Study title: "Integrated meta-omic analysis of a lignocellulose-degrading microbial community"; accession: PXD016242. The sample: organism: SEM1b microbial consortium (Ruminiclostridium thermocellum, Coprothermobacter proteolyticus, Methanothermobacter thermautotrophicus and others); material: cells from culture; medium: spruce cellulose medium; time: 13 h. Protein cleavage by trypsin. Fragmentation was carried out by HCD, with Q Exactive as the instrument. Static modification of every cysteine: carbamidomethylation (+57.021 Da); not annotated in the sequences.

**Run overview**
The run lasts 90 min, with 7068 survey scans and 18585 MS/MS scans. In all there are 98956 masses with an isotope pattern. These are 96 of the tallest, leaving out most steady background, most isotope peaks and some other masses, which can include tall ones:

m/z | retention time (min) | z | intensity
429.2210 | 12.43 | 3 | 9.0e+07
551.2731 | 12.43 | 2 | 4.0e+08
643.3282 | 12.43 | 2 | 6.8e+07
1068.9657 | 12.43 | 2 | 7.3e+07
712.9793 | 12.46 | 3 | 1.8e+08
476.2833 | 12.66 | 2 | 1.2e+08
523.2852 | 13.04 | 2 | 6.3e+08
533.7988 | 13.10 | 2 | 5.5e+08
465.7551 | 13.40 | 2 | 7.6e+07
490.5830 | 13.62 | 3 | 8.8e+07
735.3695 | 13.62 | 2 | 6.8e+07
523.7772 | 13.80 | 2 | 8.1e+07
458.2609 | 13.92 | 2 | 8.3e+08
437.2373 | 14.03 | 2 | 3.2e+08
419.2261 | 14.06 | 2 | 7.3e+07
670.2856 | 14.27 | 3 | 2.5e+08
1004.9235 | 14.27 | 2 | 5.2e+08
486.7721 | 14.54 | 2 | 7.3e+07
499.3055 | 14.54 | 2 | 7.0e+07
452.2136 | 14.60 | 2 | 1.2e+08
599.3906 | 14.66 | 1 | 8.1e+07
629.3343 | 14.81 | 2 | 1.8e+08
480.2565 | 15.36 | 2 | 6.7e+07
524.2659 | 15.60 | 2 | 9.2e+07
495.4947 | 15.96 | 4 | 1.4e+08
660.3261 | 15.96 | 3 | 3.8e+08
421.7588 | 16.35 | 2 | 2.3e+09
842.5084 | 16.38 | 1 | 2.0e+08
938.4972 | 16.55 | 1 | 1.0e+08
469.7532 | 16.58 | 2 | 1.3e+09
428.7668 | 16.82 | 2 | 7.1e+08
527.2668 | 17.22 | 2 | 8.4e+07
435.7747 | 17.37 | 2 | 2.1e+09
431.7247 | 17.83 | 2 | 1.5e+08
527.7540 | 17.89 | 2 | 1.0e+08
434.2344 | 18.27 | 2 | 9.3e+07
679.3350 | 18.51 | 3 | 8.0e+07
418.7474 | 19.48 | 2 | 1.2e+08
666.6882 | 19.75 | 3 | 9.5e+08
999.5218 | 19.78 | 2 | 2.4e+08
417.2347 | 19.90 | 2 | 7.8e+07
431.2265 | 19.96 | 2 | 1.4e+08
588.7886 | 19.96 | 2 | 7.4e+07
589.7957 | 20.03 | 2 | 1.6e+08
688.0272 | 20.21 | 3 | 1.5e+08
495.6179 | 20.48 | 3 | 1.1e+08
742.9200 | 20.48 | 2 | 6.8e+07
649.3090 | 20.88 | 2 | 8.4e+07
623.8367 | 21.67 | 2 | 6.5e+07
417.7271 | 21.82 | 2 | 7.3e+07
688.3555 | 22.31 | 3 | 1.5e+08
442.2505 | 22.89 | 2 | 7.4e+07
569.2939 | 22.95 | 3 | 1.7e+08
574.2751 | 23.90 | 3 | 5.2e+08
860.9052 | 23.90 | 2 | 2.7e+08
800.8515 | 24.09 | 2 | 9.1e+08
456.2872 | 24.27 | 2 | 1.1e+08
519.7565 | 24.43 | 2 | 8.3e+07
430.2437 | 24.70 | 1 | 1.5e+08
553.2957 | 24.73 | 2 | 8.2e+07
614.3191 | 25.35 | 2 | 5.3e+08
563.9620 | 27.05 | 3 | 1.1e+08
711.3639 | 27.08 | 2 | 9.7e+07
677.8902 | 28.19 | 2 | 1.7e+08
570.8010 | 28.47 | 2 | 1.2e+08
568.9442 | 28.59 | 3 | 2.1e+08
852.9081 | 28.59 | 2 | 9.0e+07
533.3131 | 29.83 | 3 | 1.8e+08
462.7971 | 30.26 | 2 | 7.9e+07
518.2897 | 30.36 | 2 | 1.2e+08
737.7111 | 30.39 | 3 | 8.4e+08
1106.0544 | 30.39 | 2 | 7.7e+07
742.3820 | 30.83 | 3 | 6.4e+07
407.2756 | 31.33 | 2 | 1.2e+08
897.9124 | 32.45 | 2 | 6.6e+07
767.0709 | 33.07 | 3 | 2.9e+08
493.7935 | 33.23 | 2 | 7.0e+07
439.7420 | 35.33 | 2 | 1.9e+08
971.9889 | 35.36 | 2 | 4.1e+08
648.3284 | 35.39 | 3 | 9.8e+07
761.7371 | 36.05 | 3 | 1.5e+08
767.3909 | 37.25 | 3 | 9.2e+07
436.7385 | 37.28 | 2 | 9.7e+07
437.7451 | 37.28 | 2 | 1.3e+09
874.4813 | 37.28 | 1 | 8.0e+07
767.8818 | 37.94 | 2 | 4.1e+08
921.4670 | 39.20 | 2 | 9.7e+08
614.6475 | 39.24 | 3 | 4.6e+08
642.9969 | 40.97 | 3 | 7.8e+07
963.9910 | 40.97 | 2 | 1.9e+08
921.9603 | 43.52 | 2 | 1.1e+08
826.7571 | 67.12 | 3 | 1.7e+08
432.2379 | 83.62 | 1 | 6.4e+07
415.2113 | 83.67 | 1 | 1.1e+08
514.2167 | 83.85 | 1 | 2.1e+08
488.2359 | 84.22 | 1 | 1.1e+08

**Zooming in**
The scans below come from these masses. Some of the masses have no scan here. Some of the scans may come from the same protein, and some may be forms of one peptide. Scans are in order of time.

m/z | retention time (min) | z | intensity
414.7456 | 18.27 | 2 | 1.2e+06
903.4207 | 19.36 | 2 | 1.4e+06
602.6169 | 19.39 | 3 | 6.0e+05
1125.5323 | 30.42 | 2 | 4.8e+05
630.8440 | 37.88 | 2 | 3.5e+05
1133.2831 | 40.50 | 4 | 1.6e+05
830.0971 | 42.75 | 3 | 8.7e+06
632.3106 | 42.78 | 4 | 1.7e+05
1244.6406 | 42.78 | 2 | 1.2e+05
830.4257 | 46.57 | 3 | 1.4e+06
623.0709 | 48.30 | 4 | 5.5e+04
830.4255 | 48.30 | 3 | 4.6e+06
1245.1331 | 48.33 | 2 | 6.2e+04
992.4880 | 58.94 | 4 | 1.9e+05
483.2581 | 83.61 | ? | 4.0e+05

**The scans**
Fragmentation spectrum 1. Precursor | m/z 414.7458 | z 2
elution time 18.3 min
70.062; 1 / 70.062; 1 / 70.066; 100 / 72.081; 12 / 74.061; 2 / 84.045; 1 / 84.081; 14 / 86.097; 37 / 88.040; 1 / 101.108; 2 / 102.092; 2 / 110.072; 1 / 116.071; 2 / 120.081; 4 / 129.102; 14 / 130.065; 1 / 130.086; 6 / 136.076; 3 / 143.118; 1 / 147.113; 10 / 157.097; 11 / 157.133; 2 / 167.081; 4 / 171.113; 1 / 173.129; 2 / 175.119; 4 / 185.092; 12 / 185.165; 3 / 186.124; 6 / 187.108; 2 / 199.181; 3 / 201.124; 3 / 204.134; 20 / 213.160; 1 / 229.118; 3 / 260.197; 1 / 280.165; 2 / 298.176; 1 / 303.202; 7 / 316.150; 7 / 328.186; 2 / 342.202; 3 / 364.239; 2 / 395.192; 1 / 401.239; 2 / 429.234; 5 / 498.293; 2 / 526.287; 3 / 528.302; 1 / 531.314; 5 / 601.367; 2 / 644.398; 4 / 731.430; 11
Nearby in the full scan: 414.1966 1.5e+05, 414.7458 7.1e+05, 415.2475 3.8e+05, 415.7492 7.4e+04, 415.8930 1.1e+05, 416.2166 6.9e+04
Assignment: PSIDLVGK, 85%
Peak annotations: 147.113 -> y1; 204.134 -> y2; 303.202 -> y3; 531.314 -> y5; 644.398 -> y6; 731.430 -> y7; 185.092 -> b2; 298.176 -> b3; 526.287 -> b5; 129.102 -> y1-18; 130.086 -> y1-17; 186.124 -> y2-18; 187.108 -> y2-17; 167.081 -> b2-18; 280.165 -> b3-18; 395.192 -> b4-18; 157.097 -> a2; 498.293 -> a5; 173.129 -> internal-SI-28; 185.165 -> internal-LV-28; 201.124 -> internal-SI; 213.160 -> internal-LV; 229.118 -> internal-ID; 316.150 -> internal-SID; 328.186 -> internal-DLV; 342.202 -> internal-IDL; 429.234 -> internal-SIDL; 70.066 -> imm(P); 72.081 -> imm(V); 84.081 -> imm(K-17); 86.097 -> imm(L/I); 88.040 -> imm(D); 101.108 -> imm(K)

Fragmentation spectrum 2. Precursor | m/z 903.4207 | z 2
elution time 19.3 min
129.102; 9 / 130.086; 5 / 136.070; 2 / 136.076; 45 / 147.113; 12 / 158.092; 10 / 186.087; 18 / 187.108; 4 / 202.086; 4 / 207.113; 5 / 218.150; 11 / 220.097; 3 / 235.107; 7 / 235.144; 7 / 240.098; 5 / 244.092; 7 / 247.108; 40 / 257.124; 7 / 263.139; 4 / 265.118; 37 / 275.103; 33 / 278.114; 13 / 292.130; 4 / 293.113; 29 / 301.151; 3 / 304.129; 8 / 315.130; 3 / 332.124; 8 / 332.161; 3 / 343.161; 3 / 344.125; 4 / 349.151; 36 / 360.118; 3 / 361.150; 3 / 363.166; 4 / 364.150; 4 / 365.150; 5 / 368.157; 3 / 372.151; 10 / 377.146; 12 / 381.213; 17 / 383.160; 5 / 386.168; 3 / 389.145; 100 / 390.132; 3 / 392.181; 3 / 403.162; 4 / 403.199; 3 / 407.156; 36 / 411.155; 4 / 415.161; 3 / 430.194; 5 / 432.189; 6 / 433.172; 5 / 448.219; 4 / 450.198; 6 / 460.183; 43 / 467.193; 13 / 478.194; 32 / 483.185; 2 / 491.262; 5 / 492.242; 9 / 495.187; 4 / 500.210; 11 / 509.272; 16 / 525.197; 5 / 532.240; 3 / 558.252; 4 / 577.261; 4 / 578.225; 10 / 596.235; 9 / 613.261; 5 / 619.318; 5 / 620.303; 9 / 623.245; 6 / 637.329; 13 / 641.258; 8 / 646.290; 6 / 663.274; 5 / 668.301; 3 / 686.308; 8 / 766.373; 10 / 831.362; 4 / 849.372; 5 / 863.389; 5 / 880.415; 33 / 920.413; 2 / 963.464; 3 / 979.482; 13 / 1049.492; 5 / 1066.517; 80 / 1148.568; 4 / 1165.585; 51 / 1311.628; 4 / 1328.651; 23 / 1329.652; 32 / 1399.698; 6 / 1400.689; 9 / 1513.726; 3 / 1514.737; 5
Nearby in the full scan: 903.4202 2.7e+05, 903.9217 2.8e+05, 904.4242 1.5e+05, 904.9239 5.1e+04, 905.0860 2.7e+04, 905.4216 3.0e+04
Assignment: EYNAYVSVNEQQYAK, 99%
Peak annotations: 147.113 -> y1; 218.150 -> y2; 381.213 -> y3; 509.272 -> y4; 637.329 -> y5; 766.373 -> y6; 880.415 -> y7; 979.482 -> y8; 1066.517 -> y9; 1165.585 -> y10; 1328.651 -> y11; 1513.726 -> y13; 293.113 -> b2; 407.156 -> b3; 478.194 -> b4; 641.258 -> b5; 129.102 -> y1-18; 130.086 -> y1-17; 491.262 -> y4-18; 492.242 -> y4-17; 620.303 -> y5-17; 863.389 -> y7-17; 1049.492 -> y9-17; 1148.568 -> y10-17; 1311.628 -> y11-17; 275.103 -> b2-18; 389.145 -> b3-18; 390.132 -> b3-17; 460.183 -> b4-18; 623.245 -> b5-18; 265.118 -> a2; 450.198 -> a4; 613.261 -> a5; 158.092 -> internal-NA-28; 186.087 -> internal-NA; 187.108 -> internal-VS; 207.113 -> internal-AY-28; 235.107 -> internal-AY; 235.144 -> internal-YV-28; 244.092 -> internal-NE; 257.124 -> internal-QQ; 263.139 -> internal-YV; 278.114 -> internal-YN; 292.130 -> internal-QY; 301.151 -> internal-SVN; 343.161 -> internal-VNE; 349.151 -> internal-YNA; 363.166 -> internal-QYA; 368.157 -> internal-EQQ-18; 372.151 -> internal-NEQ; 386.168 -> internal-EQQ; 430.194 -> internal-SVNE; 448.219 -> internal-NAYV; 500.210 -> internal-NEQQ; 136.076 -> imm(Y); 1329.652 -> y11+i

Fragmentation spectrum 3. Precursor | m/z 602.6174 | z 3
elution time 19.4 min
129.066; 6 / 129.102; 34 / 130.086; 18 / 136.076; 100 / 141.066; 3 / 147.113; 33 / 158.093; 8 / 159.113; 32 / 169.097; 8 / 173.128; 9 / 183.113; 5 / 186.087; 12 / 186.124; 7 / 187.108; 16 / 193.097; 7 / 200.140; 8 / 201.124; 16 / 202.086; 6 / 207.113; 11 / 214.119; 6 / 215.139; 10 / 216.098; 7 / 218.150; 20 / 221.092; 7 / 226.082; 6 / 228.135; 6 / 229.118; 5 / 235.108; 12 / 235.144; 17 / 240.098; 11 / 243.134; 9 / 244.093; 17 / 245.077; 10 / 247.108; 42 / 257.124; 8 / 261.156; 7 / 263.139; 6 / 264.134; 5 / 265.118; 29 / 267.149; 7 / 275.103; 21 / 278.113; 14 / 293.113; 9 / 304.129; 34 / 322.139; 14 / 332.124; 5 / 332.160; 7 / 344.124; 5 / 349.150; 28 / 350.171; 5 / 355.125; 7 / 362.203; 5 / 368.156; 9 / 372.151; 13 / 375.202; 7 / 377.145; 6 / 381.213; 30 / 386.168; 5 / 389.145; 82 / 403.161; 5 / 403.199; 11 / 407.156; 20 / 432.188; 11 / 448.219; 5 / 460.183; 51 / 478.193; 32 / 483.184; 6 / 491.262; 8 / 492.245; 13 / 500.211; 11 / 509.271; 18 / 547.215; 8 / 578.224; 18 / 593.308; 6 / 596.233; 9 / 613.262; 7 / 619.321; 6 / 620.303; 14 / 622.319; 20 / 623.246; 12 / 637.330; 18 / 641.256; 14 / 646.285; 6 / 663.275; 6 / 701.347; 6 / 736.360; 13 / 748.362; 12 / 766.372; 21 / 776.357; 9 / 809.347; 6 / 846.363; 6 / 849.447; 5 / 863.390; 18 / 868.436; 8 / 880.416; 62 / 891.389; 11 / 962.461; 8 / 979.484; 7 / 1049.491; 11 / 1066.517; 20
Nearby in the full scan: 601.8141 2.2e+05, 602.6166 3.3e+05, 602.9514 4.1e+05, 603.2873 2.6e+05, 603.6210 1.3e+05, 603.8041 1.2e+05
The same neutral mass as scan 2, at another charge and at about the same time. Recurring here: scan 2's y2, y3, y4, y5, y6, y7, y8 and y9.
Assignment: EYNAYVSVNEQQYAK, 99%
Peak annotations: 147.113 -> y1; 218.150 -> y2; 381.213 -> y3; 509.271 -> y4; 637.330 -> y5; 766.372 -> y6; 880.416 -> y7; 979.484 -> y8; 1066.517 -> y9; 293.113 -> b2; 407.156 -> b3; 478.193 -> b4; 641.256 -> b5; 129.102 -> y1-18; 130.086 -> y1-17; 200.140 -> y2-18; 201.124 -> y2-17; 491.262 -> y4-18; 492.245 -> y4-17; 620.303 -> y5-17; 748.362 -> y6-18; 863.390 -> y7-17; 962.461 -> y8-17; 1049.491 -> y9-17; 275.103 -> b2-18; 389.145 -> b3-18; 460.183 -> b4-18; 623.246 -> b5-18; 809.347 -> b7-18; 265.118 -> a2; 613.262 -> a5; 158.093 -> internal-NA-28; 159.113 -> internal-VS-28; 169.097 -> internal-VS-18; 186.087 -> internal-NA; 186.124 -> internal-VN-28; 187.108 -> internal-VS; 207.113 -> internal-AY-28; 214.119 -> internal-VN; 216.098 -> internal-NE-28; 226.082 -> internal-NE-18; 235.108 -> internal-AY; 235.144 -> internal-YV-28; 244.093 -> internal-NE; 257.124 -> internal-QQ; 263.139 -> internal-YV; 278.113 -> internal-YN; 332.160 -> internal-YVS-18; 349.150 -> internal-YNA; 350.171 -> internal-YVS; 368.156 -> internal-EQQ-18; 372.151 -> internal-NEQ; 386.168 -> internal-EQQ; 448.219 -> internal-NAYV; 500.211 -> internal-NEQQ; 136.076 -> imm(Y)

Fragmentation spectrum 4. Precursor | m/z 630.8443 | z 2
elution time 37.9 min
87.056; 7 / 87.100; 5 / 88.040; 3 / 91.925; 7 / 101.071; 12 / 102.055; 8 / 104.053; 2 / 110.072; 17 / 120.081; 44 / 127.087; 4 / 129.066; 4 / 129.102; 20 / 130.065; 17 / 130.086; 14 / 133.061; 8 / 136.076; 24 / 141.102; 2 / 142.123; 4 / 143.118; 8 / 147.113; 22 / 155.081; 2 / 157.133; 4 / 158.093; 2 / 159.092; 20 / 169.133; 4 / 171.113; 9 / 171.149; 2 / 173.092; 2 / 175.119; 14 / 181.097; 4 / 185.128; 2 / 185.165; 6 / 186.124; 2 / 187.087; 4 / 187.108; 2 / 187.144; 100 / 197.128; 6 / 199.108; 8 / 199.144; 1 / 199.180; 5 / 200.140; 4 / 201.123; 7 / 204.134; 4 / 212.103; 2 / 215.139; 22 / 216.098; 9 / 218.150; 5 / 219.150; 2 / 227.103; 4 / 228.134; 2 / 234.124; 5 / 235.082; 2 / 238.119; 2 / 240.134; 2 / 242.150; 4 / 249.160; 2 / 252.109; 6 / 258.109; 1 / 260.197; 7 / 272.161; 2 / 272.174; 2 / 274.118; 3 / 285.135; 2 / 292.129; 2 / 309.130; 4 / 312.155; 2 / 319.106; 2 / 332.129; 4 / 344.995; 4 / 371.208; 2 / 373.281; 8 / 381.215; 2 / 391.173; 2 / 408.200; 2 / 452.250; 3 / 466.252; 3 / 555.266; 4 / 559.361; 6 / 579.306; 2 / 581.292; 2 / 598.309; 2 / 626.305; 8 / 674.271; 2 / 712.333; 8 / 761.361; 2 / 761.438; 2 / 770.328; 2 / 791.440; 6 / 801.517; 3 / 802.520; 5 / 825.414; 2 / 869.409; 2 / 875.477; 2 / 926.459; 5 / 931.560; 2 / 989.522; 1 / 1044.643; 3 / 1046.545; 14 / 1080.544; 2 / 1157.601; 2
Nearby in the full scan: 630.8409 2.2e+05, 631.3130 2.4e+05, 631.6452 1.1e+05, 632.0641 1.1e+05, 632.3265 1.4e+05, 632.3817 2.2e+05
Assignment: TLGNNMAWLLK, 99%
Peak annotations: 147.113 -> y1; 260.197 -> y2; 373.281 -> y3; 559.361 -> y4; 761.438 -> y6; 875.477 -> y7; 989.522 -> y8; 1046.545 -> y9; 215.139 -> b2; 272.161 -> b3; 129.102 -> y1-18; 130.086 -> y1-17; 197.128 -> b2-18; 187.144 -> a2; 371.208 -> internal-AWL; 87.056 -> imm(N); 104.053 -> imm(M); 159.092 -> imm(W)

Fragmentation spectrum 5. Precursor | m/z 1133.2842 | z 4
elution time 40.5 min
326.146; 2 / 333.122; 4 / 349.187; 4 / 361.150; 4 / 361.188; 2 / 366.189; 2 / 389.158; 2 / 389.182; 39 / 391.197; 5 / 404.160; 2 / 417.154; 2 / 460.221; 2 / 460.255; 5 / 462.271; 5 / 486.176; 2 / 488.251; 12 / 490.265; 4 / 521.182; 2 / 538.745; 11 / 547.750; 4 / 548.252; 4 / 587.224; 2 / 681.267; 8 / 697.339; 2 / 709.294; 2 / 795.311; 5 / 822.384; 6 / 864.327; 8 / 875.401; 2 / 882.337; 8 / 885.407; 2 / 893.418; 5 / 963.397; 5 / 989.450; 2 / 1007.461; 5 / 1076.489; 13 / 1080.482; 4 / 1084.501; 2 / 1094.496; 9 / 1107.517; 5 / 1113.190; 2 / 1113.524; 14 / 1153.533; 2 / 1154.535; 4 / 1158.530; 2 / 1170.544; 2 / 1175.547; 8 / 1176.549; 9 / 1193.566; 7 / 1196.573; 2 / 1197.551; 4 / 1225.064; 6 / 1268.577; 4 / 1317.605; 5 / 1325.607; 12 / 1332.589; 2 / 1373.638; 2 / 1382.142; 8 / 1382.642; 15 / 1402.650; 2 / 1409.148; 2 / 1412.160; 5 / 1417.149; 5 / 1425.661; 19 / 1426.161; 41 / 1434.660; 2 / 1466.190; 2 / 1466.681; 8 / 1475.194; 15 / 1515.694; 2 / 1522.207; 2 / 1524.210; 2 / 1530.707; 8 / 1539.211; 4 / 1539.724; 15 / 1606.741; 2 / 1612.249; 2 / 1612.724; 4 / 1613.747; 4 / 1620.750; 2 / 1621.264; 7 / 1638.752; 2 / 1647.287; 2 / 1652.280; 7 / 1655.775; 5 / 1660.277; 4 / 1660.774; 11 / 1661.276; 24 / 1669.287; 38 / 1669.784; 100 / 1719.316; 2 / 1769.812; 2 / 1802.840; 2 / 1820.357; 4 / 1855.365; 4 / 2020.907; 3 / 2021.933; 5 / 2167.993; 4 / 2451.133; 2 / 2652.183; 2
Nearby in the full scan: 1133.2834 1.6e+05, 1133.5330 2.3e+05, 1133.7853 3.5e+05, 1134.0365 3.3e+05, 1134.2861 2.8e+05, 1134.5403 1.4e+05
Assignment: not identified

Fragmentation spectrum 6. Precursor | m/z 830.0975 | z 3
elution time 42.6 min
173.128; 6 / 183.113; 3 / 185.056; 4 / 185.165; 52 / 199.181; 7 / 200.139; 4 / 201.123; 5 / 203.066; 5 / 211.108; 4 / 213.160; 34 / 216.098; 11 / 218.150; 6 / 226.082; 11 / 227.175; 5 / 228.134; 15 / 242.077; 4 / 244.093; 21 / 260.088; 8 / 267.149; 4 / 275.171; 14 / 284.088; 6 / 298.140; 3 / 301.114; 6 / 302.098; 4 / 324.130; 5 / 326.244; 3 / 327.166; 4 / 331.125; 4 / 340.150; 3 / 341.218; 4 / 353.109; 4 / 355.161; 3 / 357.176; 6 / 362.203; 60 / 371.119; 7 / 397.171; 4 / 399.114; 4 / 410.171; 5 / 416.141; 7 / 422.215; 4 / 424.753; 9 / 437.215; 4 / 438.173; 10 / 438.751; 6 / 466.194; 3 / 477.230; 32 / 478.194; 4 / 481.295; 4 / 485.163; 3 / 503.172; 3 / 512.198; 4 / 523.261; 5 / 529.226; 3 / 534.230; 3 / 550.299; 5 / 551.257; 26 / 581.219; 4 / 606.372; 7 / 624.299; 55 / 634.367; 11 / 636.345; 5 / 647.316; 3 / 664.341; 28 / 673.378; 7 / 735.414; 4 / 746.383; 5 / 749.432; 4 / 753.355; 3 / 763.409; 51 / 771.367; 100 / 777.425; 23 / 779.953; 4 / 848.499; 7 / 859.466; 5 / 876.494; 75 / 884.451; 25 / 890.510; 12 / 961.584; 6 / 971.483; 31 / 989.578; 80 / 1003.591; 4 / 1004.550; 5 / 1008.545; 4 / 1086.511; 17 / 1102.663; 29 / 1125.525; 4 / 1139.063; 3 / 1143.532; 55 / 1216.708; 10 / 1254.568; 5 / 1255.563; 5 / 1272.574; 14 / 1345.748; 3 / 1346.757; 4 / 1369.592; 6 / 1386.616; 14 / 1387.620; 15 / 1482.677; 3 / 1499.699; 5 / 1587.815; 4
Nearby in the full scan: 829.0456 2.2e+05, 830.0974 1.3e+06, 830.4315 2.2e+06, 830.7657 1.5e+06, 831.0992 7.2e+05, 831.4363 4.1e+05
Assignment: VIINGHEIILNEGDSLFFDSGAK, 99%
Peak annotations: 218.150 -> y2; 275.171 -> y3; 362.203 -> y4; 477.230 -> y5; 624.299 -> y6; 771.367 -> y7; 884.451 -> y8; 971.483 -> y9; 1086.511 -> y10; 1143.532 -> y11; 1272.574 -> y12; 1386.616 -> y13; 1499.699 -> y14; 213.160 -> b2; 326.244 -> b3; 634.367 -> b6; 763.409 -> b7; 876.494 -> b8; 438.751 -> b8^2; 989.578 -> b9; 1102.663 -> b10; 1216.708 -> b11; 1345.748 -> b12; 673.378 -> b12^2; 859.466 -> b16^2; 200.139 -> y2-18; 201.123 -> y2-17; 753.355 -> y7-18; 1125.525 -> y11-18; 1254.568 -> y12-18; 1369.592 -> y13-17; 1482.677 -> y14-17; 746.383 -> b7-17; 1587.815 -> b15-17; 185.165 -> a2; 606.372 -> a6; 735.414 -> a7; 848.499 -> a8; 961.584 -> a9; 185.056 -> internal-DS-18; 199.181 -> internal-II-28; 203.066 -> internal-DS; 216.098 -> internal-SGA; 226.082 -> internal-NE-18; 227.175 -> internal-II; 228.134 -> internal-IN; 242.077 -> internal-GDS-18; 244.093 -> internal-NE; 260.088 -> internal-GDS; 284.088 -> internal-EGD-18; 301.114 -> internal-NEG; 302.098 -> internal-EGD; 324.130 -> internal-GHE; 331.125 -> internal-DSGA; 341.218 -> internal-IIN; 357.176 -> internal-LNE; 410.171 -> internal-FFD; 416.141 -> internal-NEGD; 422.215 -> internal-INGH; 437.215 -> internal-GHEI; 438.173 -> internal-NGHE; 1255.563 -> y12-18+i; 1346.757 -> b12+i; 1387.620 -> y13+i

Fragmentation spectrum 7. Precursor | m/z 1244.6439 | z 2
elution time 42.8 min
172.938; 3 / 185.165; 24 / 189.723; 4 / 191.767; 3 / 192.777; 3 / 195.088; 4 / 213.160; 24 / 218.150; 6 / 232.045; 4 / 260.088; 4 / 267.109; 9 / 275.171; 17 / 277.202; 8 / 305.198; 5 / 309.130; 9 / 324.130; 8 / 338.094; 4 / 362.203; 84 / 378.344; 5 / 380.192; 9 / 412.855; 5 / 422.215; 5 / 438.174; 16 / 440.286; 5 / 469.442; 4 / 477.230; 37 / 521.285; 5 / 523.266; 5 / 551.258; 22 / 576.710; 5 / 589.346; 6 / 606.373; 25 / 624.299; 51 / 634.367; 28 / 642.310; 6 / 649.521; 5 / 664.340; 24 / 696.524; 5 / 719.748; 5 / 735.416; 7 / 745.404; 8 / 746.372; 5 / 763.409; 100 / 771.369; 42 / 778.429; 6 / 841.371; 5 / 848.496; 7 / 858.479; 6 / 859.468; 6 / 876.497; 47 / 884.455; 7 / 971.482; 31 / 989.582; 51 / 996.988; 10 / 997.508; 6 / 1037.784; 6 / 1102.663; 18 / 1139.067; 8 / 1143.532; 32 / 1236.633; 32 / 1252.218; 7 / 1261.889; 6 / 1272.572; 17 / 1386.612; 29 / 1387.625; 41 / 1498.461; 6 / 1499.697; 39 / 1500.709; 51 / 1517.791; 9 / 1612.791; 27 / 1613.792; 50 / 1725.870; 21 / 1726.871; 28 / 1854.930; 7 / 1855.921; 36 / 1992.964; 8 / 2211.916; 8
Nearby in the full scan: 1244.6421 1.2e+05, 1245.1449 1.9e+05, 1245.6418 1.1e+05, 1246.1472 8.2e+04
Same neutral mass as scan 6, in a different charge state and at about the same time. The peaks in common include that scan's y6, y7, y8, y9, y11, y12, y13 and y14.
Assignment: VIINGHEIILNEGDSLFFDSGAK, 99%
Peak annotations: 218.150 -> y2; 275.171 -> y3; 362.203 -> y4; 477.230 -> y5; 624.299 -> y6; 771.369 -> y7; 884.455 -> y8; 971.482 -> y9; 1143.532 -> y11; 1272.572 -> y12; 1386.612 -> y13; 1499.697 -> y14; 1612.791 -> y15; 1725.870 -> y16; 213.160 -> b2; 440.286 -> b4; 634.367 -> b6; 763.409 -> b7; 876.497 -> b8; 989.582 -> b9; 1102.663 -> b10; 1517.791 -> b14; 859.468 -> b16^2; 745.404 -> b7-18; 858.479 -> b8-18; 185.165 -> a2; 606.373 -> a6; 735.416 -> a7; 848.496 -> a8; 195.088 -> internal-GH; 260.088 -> internal-GDS; 267.109 -> internal-HE; 309.130 -> internal-NGH; 324.130 -> internal-GHE; 380.192 -> internal-HEI; 422.215 -> internal-INGH; 438.174 -> internal-NGHE; 1387.625 -> y13+i; 1500.709 -> y14+i; 1613.792 -> y15+i; 1726.871 -> y16+i

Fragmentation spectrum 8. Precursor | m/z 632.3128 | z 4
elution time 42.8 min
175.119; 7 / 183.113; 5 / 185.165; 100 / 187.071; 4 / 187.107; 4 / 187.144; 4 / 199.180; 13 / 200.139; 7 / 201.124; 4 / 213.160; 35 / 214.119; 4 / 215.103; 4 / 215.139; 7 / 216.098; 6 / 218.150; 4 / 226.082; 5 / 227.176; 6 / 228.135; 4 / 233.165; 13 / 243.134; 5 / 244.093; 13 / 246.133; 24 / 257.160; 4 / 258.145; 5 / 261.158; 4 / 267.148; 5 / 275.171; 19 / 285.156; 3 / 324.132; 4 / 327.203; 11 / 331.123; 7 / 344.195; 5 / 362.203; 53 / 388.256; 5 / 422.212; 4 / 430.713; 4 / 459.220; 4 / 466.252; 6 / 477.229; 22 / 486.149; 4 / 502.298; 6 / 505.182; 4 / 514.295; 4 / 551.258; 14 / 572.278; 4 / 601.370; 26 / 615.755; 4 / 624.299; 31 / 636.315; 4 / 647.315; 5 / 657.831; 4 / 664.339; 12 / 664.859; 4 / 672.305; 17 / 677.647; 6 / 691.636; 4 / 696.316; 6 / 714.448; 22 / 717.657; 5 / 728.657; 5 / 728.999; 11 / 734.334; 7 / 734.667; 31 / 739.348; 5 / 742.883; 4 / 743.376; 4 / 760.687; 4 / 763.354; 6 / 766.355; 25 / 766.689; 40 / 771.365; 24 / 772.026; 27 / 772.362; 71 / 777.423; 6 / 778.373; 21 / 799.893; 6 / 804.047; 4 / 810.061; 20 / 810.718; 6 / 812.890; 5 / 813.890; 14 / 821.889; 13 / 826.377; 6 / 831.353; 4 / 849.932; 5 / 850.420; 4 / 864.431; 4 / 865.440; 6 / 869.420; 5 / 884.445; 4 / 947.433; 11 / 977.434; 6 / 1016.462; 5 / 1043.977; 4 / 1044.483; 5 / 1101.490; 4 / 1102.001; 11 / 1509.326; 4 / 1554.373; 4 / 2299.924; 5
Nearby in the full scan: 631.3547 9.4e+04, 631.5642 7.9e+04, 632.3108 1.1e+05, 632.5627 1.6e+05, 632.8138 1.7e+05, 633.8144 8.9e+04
Relative to scan 7, this peptide measures about 37.95 Da heavier. Recurring here: scan 7's b2, y2, y3, y4, y5, y6, y7 and y8.
Assignment: VIINGHEIILNEGDSLFFDSGAK + a potassium ion in place of a proton (+37.956 Da) (site open), 90%
Peak annotations: 218.150 -> y2; 275.171 -> y3; 362.203 -> y4; 477.229 -> y5; 624.299 -> y6; 771.365 -> y7; 884.445 -> y8; 572.278 -> y11^2; 1043.977 -> y19^2; 696.316 -> y19^3; 734.334 -> y20^3; 772.026 -> y21^3; 213.160 -> b2; 778.373 -> b14^2; 821.889 -> b15^2; 200.139 -> y2-18; 201.124 -> y2-17; 257.160 -> y3-18; 258.145 -> y3-17; 344.195 -> y4-18; 459.220 -> y5-18; 812.890 -> b15-18^2; 869.420 -> b16-18^2; 185.165 -> a2; 216.098 -> internal-SGA; 285.156 -> internal-ING; 331.123 -> internal-DSGA; 422.212 -> internal-INGH; 772.362 -> y21^3+i; 1044.483 -> y19^2+i

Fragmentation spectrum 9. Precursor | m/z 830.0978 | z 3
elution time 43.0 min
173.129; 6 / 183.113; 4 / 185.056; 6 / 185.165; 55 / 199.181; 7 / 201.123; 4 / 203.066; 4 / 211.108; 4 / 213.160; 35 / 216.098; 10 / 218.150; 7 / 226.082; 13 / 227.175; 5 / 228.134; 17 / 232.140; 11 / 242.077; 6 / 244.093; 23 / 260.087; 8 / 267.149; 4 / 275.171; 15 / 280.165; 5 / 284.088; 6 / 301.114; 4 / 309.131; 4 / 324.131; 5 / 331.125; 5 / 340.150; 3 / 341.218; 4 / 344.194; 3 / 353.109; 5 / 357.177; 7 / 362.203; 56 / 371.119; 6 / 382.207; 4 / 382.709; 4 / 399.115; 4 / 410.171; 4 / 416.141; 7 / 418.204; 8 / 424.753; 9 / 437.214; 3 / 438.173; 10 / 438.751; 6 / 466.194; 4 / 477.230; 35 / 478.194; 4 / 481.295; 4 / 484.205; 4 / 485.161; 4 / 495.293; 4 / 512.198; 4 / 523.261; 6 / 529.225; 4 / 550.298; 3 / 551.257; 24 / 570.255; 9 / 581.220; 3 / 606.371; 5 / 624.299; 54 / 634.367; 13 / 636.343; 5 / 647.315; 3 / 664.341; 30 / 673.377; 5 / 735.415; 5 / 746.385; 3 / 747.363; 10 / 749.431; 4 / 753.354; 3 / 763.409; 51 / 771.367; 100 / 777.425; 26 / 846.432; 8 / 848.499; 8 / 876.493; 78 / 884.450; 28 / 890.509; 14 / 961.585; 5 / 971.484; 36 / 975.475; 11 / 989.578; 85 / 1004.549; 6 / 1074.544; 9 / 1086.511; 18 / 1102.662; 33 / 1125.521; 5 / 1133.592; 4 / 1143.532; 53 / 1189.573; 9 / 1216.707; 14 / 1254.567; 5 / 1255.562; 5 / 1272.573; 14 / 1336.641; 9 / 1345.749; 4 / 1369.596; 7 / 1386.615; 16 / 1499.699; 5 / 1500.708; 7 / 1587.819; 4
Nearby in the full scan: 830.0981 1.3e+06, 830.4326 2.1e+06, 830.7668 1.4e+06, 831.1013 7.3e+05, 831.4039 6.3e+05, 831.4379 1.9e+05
The same precursor as scan 6 and at about the same time. Recurring here: scan 6's y7, y8, y9, y10, y11, y12, y13 and y14.
Assignment: VIINGHEIILNEGDSLFFDSGAK, 99%
Peak annotations: 218.150 -> y2; 275.171 -> y3; 362.203 -> y4; 477.230 -> y5; 624.299 -> y6; 771.367 -> y7; 884.450 -> y8; 971.484 -> y9; 1086.511 -> y10; 1143.532 -> y11; 1272.573 -> y12; 1386.615 -> y13; 1499.699 -> y14; 213.160 -> b2; 634.367 -> b6; 763.409 -> b7; 382.207 -> b7^2; 876.493 -> b8; 438.751 -> b8^2; 989.578 -> b9; 495.293 -> b9^2; 1102.662 -> b10; 1216.707 -> b11; 1345.749 -> b12; 673.377 -> b12^2; 201.123 -> y2-17; 344.194 -> y4-18; 753.354 -> y7-18; 1125.521 -> y11-18; 1254.567 -> y12-18; 1369.596 -> y13-17; 746.385 -> b7-17; 185.165 -> a2; 606.371 -> a6; 735.415 -> a7; 848.499 -> a8; 961.585 -> a9; 185.056 -> internal-DS-18; 199.181 -> internal-II-28; 203.066 -> internal-DS; 216.098 -> internal-SGA; 226.082 -> internal-NE-18; 227.175 -> internal-II; 228.134 -> internal-IN; 242.077 -> internal-GDS-18; 244.093 -> internal-NE; 260.087 -> internal-GDS; 301.114 -> internal-NEG; 309.131 -> internal-NGH; 324.131 -> internal-GHE; 331.125 -> internal-DSGA; 341.218 -> internal-IIN; 357.177 -> internal-LNE; 410.171 -> internal-FFD; 416.141 -> internal-NEGD; 437.214 -> internal-GHEI; 438.173 -> internal-NGHE; 1255.562 -> y12-18+i; 1500.708 -> y14+i

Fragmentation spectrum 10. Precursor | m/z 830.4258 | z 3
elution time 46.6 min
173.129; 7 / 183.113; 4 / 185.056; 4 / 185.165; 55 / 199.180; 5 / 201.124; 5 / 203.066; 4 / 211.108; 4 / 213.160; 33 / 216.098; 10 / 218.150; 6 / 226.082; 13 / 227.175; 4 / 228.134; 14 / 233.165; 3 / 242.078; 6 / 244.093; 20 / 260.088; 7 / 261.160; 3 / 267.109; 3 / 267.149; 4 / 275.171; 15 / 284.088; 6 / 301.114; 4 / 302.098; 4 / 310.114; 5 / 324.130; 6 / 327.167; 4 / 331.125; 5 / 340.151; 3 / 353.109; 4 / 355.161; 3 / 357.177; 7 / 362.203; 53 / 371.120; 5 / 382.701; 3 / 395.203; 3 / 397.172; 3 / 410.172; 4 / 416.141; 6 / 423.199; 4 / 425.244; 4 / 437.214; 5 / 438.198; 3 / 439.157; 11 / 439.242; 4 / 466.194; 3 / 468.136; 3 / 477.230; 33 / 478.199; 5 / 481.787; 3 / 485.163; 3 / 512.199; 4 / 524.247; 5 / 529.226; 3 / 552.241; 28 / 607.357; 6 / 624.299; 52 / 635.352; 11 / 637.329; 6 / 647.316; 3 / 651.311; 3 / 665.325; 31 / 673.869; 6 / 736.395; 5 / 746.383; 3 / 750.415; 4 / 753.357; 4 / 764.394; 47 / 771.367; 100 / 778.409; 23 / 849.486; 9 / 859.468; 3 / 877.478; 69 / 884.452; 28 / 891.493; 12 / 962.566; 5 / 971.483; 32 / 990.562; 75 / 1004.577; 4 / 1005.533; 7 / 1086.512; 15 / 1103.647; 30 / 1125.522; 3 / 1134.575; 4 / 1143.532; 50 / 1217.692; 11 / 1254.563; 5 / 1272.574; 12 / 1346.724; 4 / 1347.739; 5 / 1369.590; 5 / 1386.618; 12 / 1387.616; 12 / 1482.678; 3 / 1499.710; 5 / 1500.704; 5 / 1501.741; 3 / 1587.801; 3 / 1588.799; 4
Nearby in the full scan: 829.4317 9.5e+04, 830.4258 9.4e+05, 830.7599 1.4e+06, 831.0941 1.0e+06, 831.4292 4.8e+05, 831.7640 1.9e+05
Against scan 7, this peptide measures about 0.98 Da heavier. Shared peaks include scan 7's y6, y7, y8, y9, y11, y12, y13 and y14. Moved by the same mass: that scan's b6 to 635.352, b7 to 764.394, b8 to 877.478, b9 to 990.562, b10 to 1103.647.
Assignment: VIIN(deam)GHEIILNEGDSLFFDSGAK, 95%
Peak annotations: 218.150 -> y2; 275.171 -> y3; 362.203 -> y4; 477.230 -> y5; 624.299 -> y6; 771.367 -> y7; 884.452 -> y8; 971.483 -> y9; 1086.512 -> y10; 1143.532 -> y11; 1272.574 -> y12; 1386.618 -> y13; 1499.710 -> y14; 213.160 -> b2; 635.352 -> b6; 764.394 -> b7; 382.701 -> b7^2; 877.478 -> b8; 439.242 -> b8^2; 990.562 -> b9; 1103.647 -> b10; 1217.692 -> b11; 1346.724 -> b12; 673.869 -> b12^2; 201.124 -> y2-17; 753.357 -> y7-18; 1125.522 -> y11-18; 1254.563 -> y12-18; 1369.590 -> y13-17; 1482.678 -> y14-17; 746.383 -> b7-18; 859.468 -> b8-18; 1501.741 -> b14-17; 1587.801 -> b15-18; 1588.799 -> b15-17; 185.165 -> a2; 607.357 -> a6; 736.395 -> a7; 849.486 -> a8; 962.566 -> a9; 185.056 -> internal-DS-18; 199.180 -> internal-II-28; 203.066 -> internal-DS; 216.098 -> internal-SGA; 226.082 -> internal-NE-18; 227.175 -> internal-II; 228.134 -> internal-LN; 233.165 -> internal-LF-28; 242.078 -> internal-GDS-18; 244.093 -> internal-NE; 260.088 -> internal-GDS; 261.160 -> internal-LF; 267.109 -> internal-HE; 284.088 -> internal-EGD-18; 301.114 -> internal-NEG; 302.098 -> internal-EGD; 310.114 -> internal-N(deam)GH; 324.130 -> internal-GHE; 331.125 -> internal-DSGA; 357.177 -> internal-LNE; 410.172 -> internal-FFD; 416.141 -> internal-NEGD; 423.199 -> internal-IN(deam)GH; 437.214 -> internal-GHEI; 439.157 -> internal-N(deam)GHE; 1347.739 -> b12+i; 1387.616 -> y13+i; 1500.704 -> y14+i

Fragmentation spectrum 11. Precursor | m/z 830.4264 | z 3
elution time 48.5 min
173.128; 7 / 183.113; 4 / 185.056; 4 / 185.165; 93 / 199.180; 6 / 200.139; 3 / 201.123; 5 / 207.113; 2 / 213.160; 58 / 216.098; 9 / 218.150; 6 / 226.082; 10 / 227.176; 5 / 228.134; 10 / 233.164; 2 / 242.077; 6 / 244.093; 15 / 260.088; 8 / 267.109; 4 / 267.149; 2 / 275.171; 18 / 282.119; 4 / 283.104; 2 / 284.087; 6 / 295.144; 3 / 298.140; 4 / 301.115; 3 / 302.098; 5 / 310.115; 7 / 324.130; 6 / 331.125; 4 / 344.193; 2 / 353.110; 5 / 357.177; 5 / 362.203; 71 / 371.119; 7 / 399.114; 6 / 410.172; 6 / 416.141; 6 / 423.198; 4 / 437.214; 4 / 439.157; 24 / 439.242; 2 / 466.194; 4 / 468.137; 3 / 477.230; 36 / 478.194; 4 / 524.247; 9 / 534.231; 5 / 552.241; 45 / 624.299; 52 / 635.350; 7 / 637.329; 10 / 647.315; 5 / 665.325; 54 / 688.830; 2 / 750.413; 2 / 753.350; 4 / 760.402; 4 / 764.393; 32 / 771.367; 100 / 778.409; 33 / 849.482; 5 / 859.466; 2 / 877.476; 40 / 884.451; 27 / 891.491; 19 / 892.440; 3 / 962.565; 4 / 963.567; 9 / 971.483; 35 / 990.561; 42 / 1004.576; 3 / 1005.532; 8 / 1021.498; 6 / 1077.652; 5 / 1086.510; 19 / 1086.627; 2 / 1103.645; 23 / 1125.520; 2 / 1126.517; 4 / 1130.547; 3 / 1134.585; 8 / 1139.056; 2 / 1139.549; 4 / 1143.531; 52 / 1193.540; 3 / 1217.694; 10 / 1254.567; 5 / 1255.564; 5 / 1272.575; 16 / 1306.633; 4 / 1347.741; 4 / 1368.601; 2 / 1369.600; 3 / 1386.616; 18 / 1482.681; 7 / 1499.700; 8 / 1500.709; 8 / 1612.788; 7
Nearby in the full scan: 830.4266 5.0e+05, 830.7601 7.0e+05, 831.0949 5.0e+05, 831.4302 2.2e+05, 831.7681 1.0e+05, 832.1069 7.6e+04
The same precursor as scan 10, but 2 min later. The peaks in common include scan 10's y7, y8, y9, y10, y11, y12, y13 and y14.
Assignment: VIIN(deam)GHEIILNEGDSLFFDSGAK, 95%
Peak annotations: 218.150 -> y2; 275.171 -> y3; 362.203 -> y4; 477.230 -> y5; 624.299 -> y6; 771.367 -> y7; 884.451 -> y8; 971.483 -> y9; 1086.510 -> y10; 1143.531 -> y11; 1272.575 -> y12; 1386.616 -> y13; 1499.700 -> y14; 1612.788 -> y15; 1139.056 -> y21^2; 213.160 -> b2; 635.350 -> b6; 764.393 -> b7; 877.476 -> b8; 439.242 -> b8^2; 990.561 -> b9; 1103.645 -> b10; 1217.694 -> b11; 200.139 -> y2-18; 201.123 -> y2-17; 344.193 -> y4-18; 753.350 -> y7-18; 1125.520 -> y11-18; 1254.567 -> y12-18; 1368.601 -> y13-18; 1369.600 -> y13-17; 1482.681 -> y14-17; 1130.547 -> y21-17^2; 859.466 -> b8-18; 1086.627 -> b10-17; 185.165 -> a2; 849.482 -> a8; 962.565 -> a9; 199.180 -> internal-II-28; 216.098 -> internal-SGA; 226.082 -> internal-NE-18; 227.176 -> internal-II; 228.134 -> internal-LN; 242.077 -> internal-GDS-18; 244.093 -> internal-NE; 260.088 -> internal-GDS; 267.109 -> internal-HE; 267.149 -> internal-FF-28; 283.104 -> internal-NEG-18; 284.087 -> internal-EGD-18; 295.144 -> internal-FF; 301.115 -> internal-NEG; 302.098 -> internal-EGD; 310.115 -> internal-N(deam)GH; 324.130 -> internal-GHE; 331.125 -> internal-DSGA; 357.177 -> internal-LNE; 410.172 -> internal-FFD; 416.141 -> internal-NEGD; 423.198 -> internal-IN(deam)GH; 437.214 -> internal-GHEI; 439.157 -> internal-N(deam)GHE; 1139.549 -> y21^2+i; 1255.564 -> y12-18+i; 1500.709 -> y14+i

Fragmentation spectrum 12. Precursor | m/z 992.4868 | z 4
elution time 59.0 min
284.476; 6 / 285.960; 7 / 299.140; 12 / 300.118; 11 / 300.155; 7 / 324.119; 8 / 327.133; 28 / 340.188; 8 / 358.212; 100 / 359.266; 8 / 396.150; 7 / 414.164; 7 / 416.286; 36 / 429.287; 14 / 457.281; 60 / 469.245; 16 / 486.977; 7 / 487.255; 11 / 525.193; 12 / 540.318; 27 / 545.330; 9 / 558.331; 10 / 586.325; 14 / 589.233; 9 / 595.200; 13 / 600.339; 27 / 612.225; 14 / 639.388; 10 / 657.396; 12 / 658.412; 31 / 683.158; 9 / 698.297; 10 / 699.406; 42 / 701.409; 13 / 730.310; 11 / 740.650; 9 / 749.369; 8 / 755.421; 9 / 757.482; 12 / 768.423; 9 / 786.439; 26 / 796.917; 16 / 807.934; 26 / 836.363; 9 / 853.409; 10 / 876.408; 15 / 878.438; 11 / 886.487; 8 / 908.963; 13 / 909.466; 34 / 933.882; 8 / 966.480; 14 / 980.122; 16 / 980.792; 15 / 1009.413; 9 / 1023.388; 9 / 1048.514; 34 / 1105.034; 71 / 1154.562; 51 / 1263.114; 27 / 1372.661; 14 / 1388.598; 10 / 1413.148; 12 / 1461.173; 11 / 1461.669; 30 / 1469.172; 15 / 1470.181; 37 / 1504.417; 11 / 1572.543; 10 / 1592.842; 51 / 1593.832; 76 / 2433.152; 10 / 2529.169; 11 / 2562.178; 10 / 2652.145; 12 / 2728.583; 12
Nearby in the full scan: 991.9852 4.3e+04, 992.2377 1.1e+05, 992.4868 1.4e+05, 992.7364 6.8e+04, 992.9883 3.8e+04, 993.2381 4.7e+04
Assignment: IEPFLVTVEPDSNSEVNYN(deam)SHPGQEFNYVIEGVLK via the M+2 peak, 80%; else IEPFLVTVEPDSNSEVN(deam)YNSHPGQEFNYVIEGVLK via the M+2 peak, 5%
Peak annotations (best match): 359.266 -> y3; 416.286 -> y4; 545.330 -> y5; 658.412 -> y6; 757.482 -> y7; 1592.842 -> y14; 796.917 -> y14^2; 908.963 -> y16^2; 966.480 -> y17^2; 1105.034 -> y19^2; 1154.562 -> y20^2; 1469.172 -> y26^2; 340.188 -> b3; 487.255 -> b4; 600.339 -> b5; 699.406 -> b6; 469.245 -> b4-18; 300.118 -> internal-PDS; 300.155 -> internal-IEG; 358.212 -> internal-PFL; 414.164 -> internal-PDSN; 457.281 -> internal-PFLV; 558.331 -> internal-PFLVT; 657.396 -> internal-PFLVTV; 909.466 -> y16^2+i; 1593.832 -> y14+i

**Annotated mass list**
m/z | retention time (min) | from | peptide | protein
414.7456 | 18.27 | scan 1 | PSIDLVGK | -
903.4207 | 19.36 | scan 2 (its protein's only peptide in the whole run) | EYNAYVSVNEQQYAK | Uncharacterized protein (A3DJU9) (rests on one peptide)
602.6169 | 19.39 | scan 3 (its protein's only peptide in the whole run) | EYNAYVSVNEQQYAK | Uncharacterized protein (A3DJU9) (rests on one peptide)
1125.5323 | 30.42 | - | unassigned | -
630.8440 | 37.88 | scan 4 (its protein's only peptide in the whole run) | TLGNNMAWLLK | rutF1 (rests on one peptide)
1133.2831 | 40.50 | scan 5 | unassigned | -
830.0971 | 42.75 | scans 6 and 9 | VIINGHEIILNEGDSLFFDSGAK | Cupin 2 conserved barrel domain protein (A3DCV9)
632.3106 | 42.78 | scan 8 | VIINGHEIILNEGDSLFFDSGAK and a potassium ion in place of a proton (+37.956 Da), position not fixed by the fragments | Cupin 2 conserved barrel domain protein (A3DCV9)
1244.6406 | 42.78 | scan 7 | VIINGHEIILNEGDSLFFDSGAK | Cupin 2 conserved barrel domain protein (A3DCV9)
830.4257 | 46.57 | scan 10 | VIIN(deam)GHEIILNEGDSLFFDSGAK | Cupin 2 conserved barrel domain protein (A3DCV9)
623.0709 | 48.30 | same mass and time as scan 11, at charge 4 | VIIN(deam)GHEIILNEGDSLFFDSGAK | Cupin 2 conserved barrel domain protein (A3DCV9)
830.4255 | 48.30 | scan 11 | VIIN(deam)GHEIILNEGDSLFFDSGAK | Cupin 2 conserved barrel domain protein (A3DCV9)
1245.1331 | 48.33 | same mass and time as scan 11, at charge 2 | VIIN(deam)GHEIILNEGDSLFFDSGAK | Cupin 2 conserved barrel domain protein (A3DCV9)
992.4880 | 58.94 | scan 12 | IEPFLVTVEPDSNSEVNYN(deam)SHPGQEFNYVIEGVLK via the M+2 peak (uncertain) | Cupin 2 conserved barrel domain protein (A3DCV9)
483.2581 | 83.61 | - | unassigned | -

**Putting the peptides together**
- Scans 6, 7, 8, 9, 10, 11 and 12: 2 peptides of Cupin 2 conserved barrel domain protein (Cthe_0552, A3DCV9, Acetivibrio thermocellus). These scans cover residues 108-165 of its 183 residues.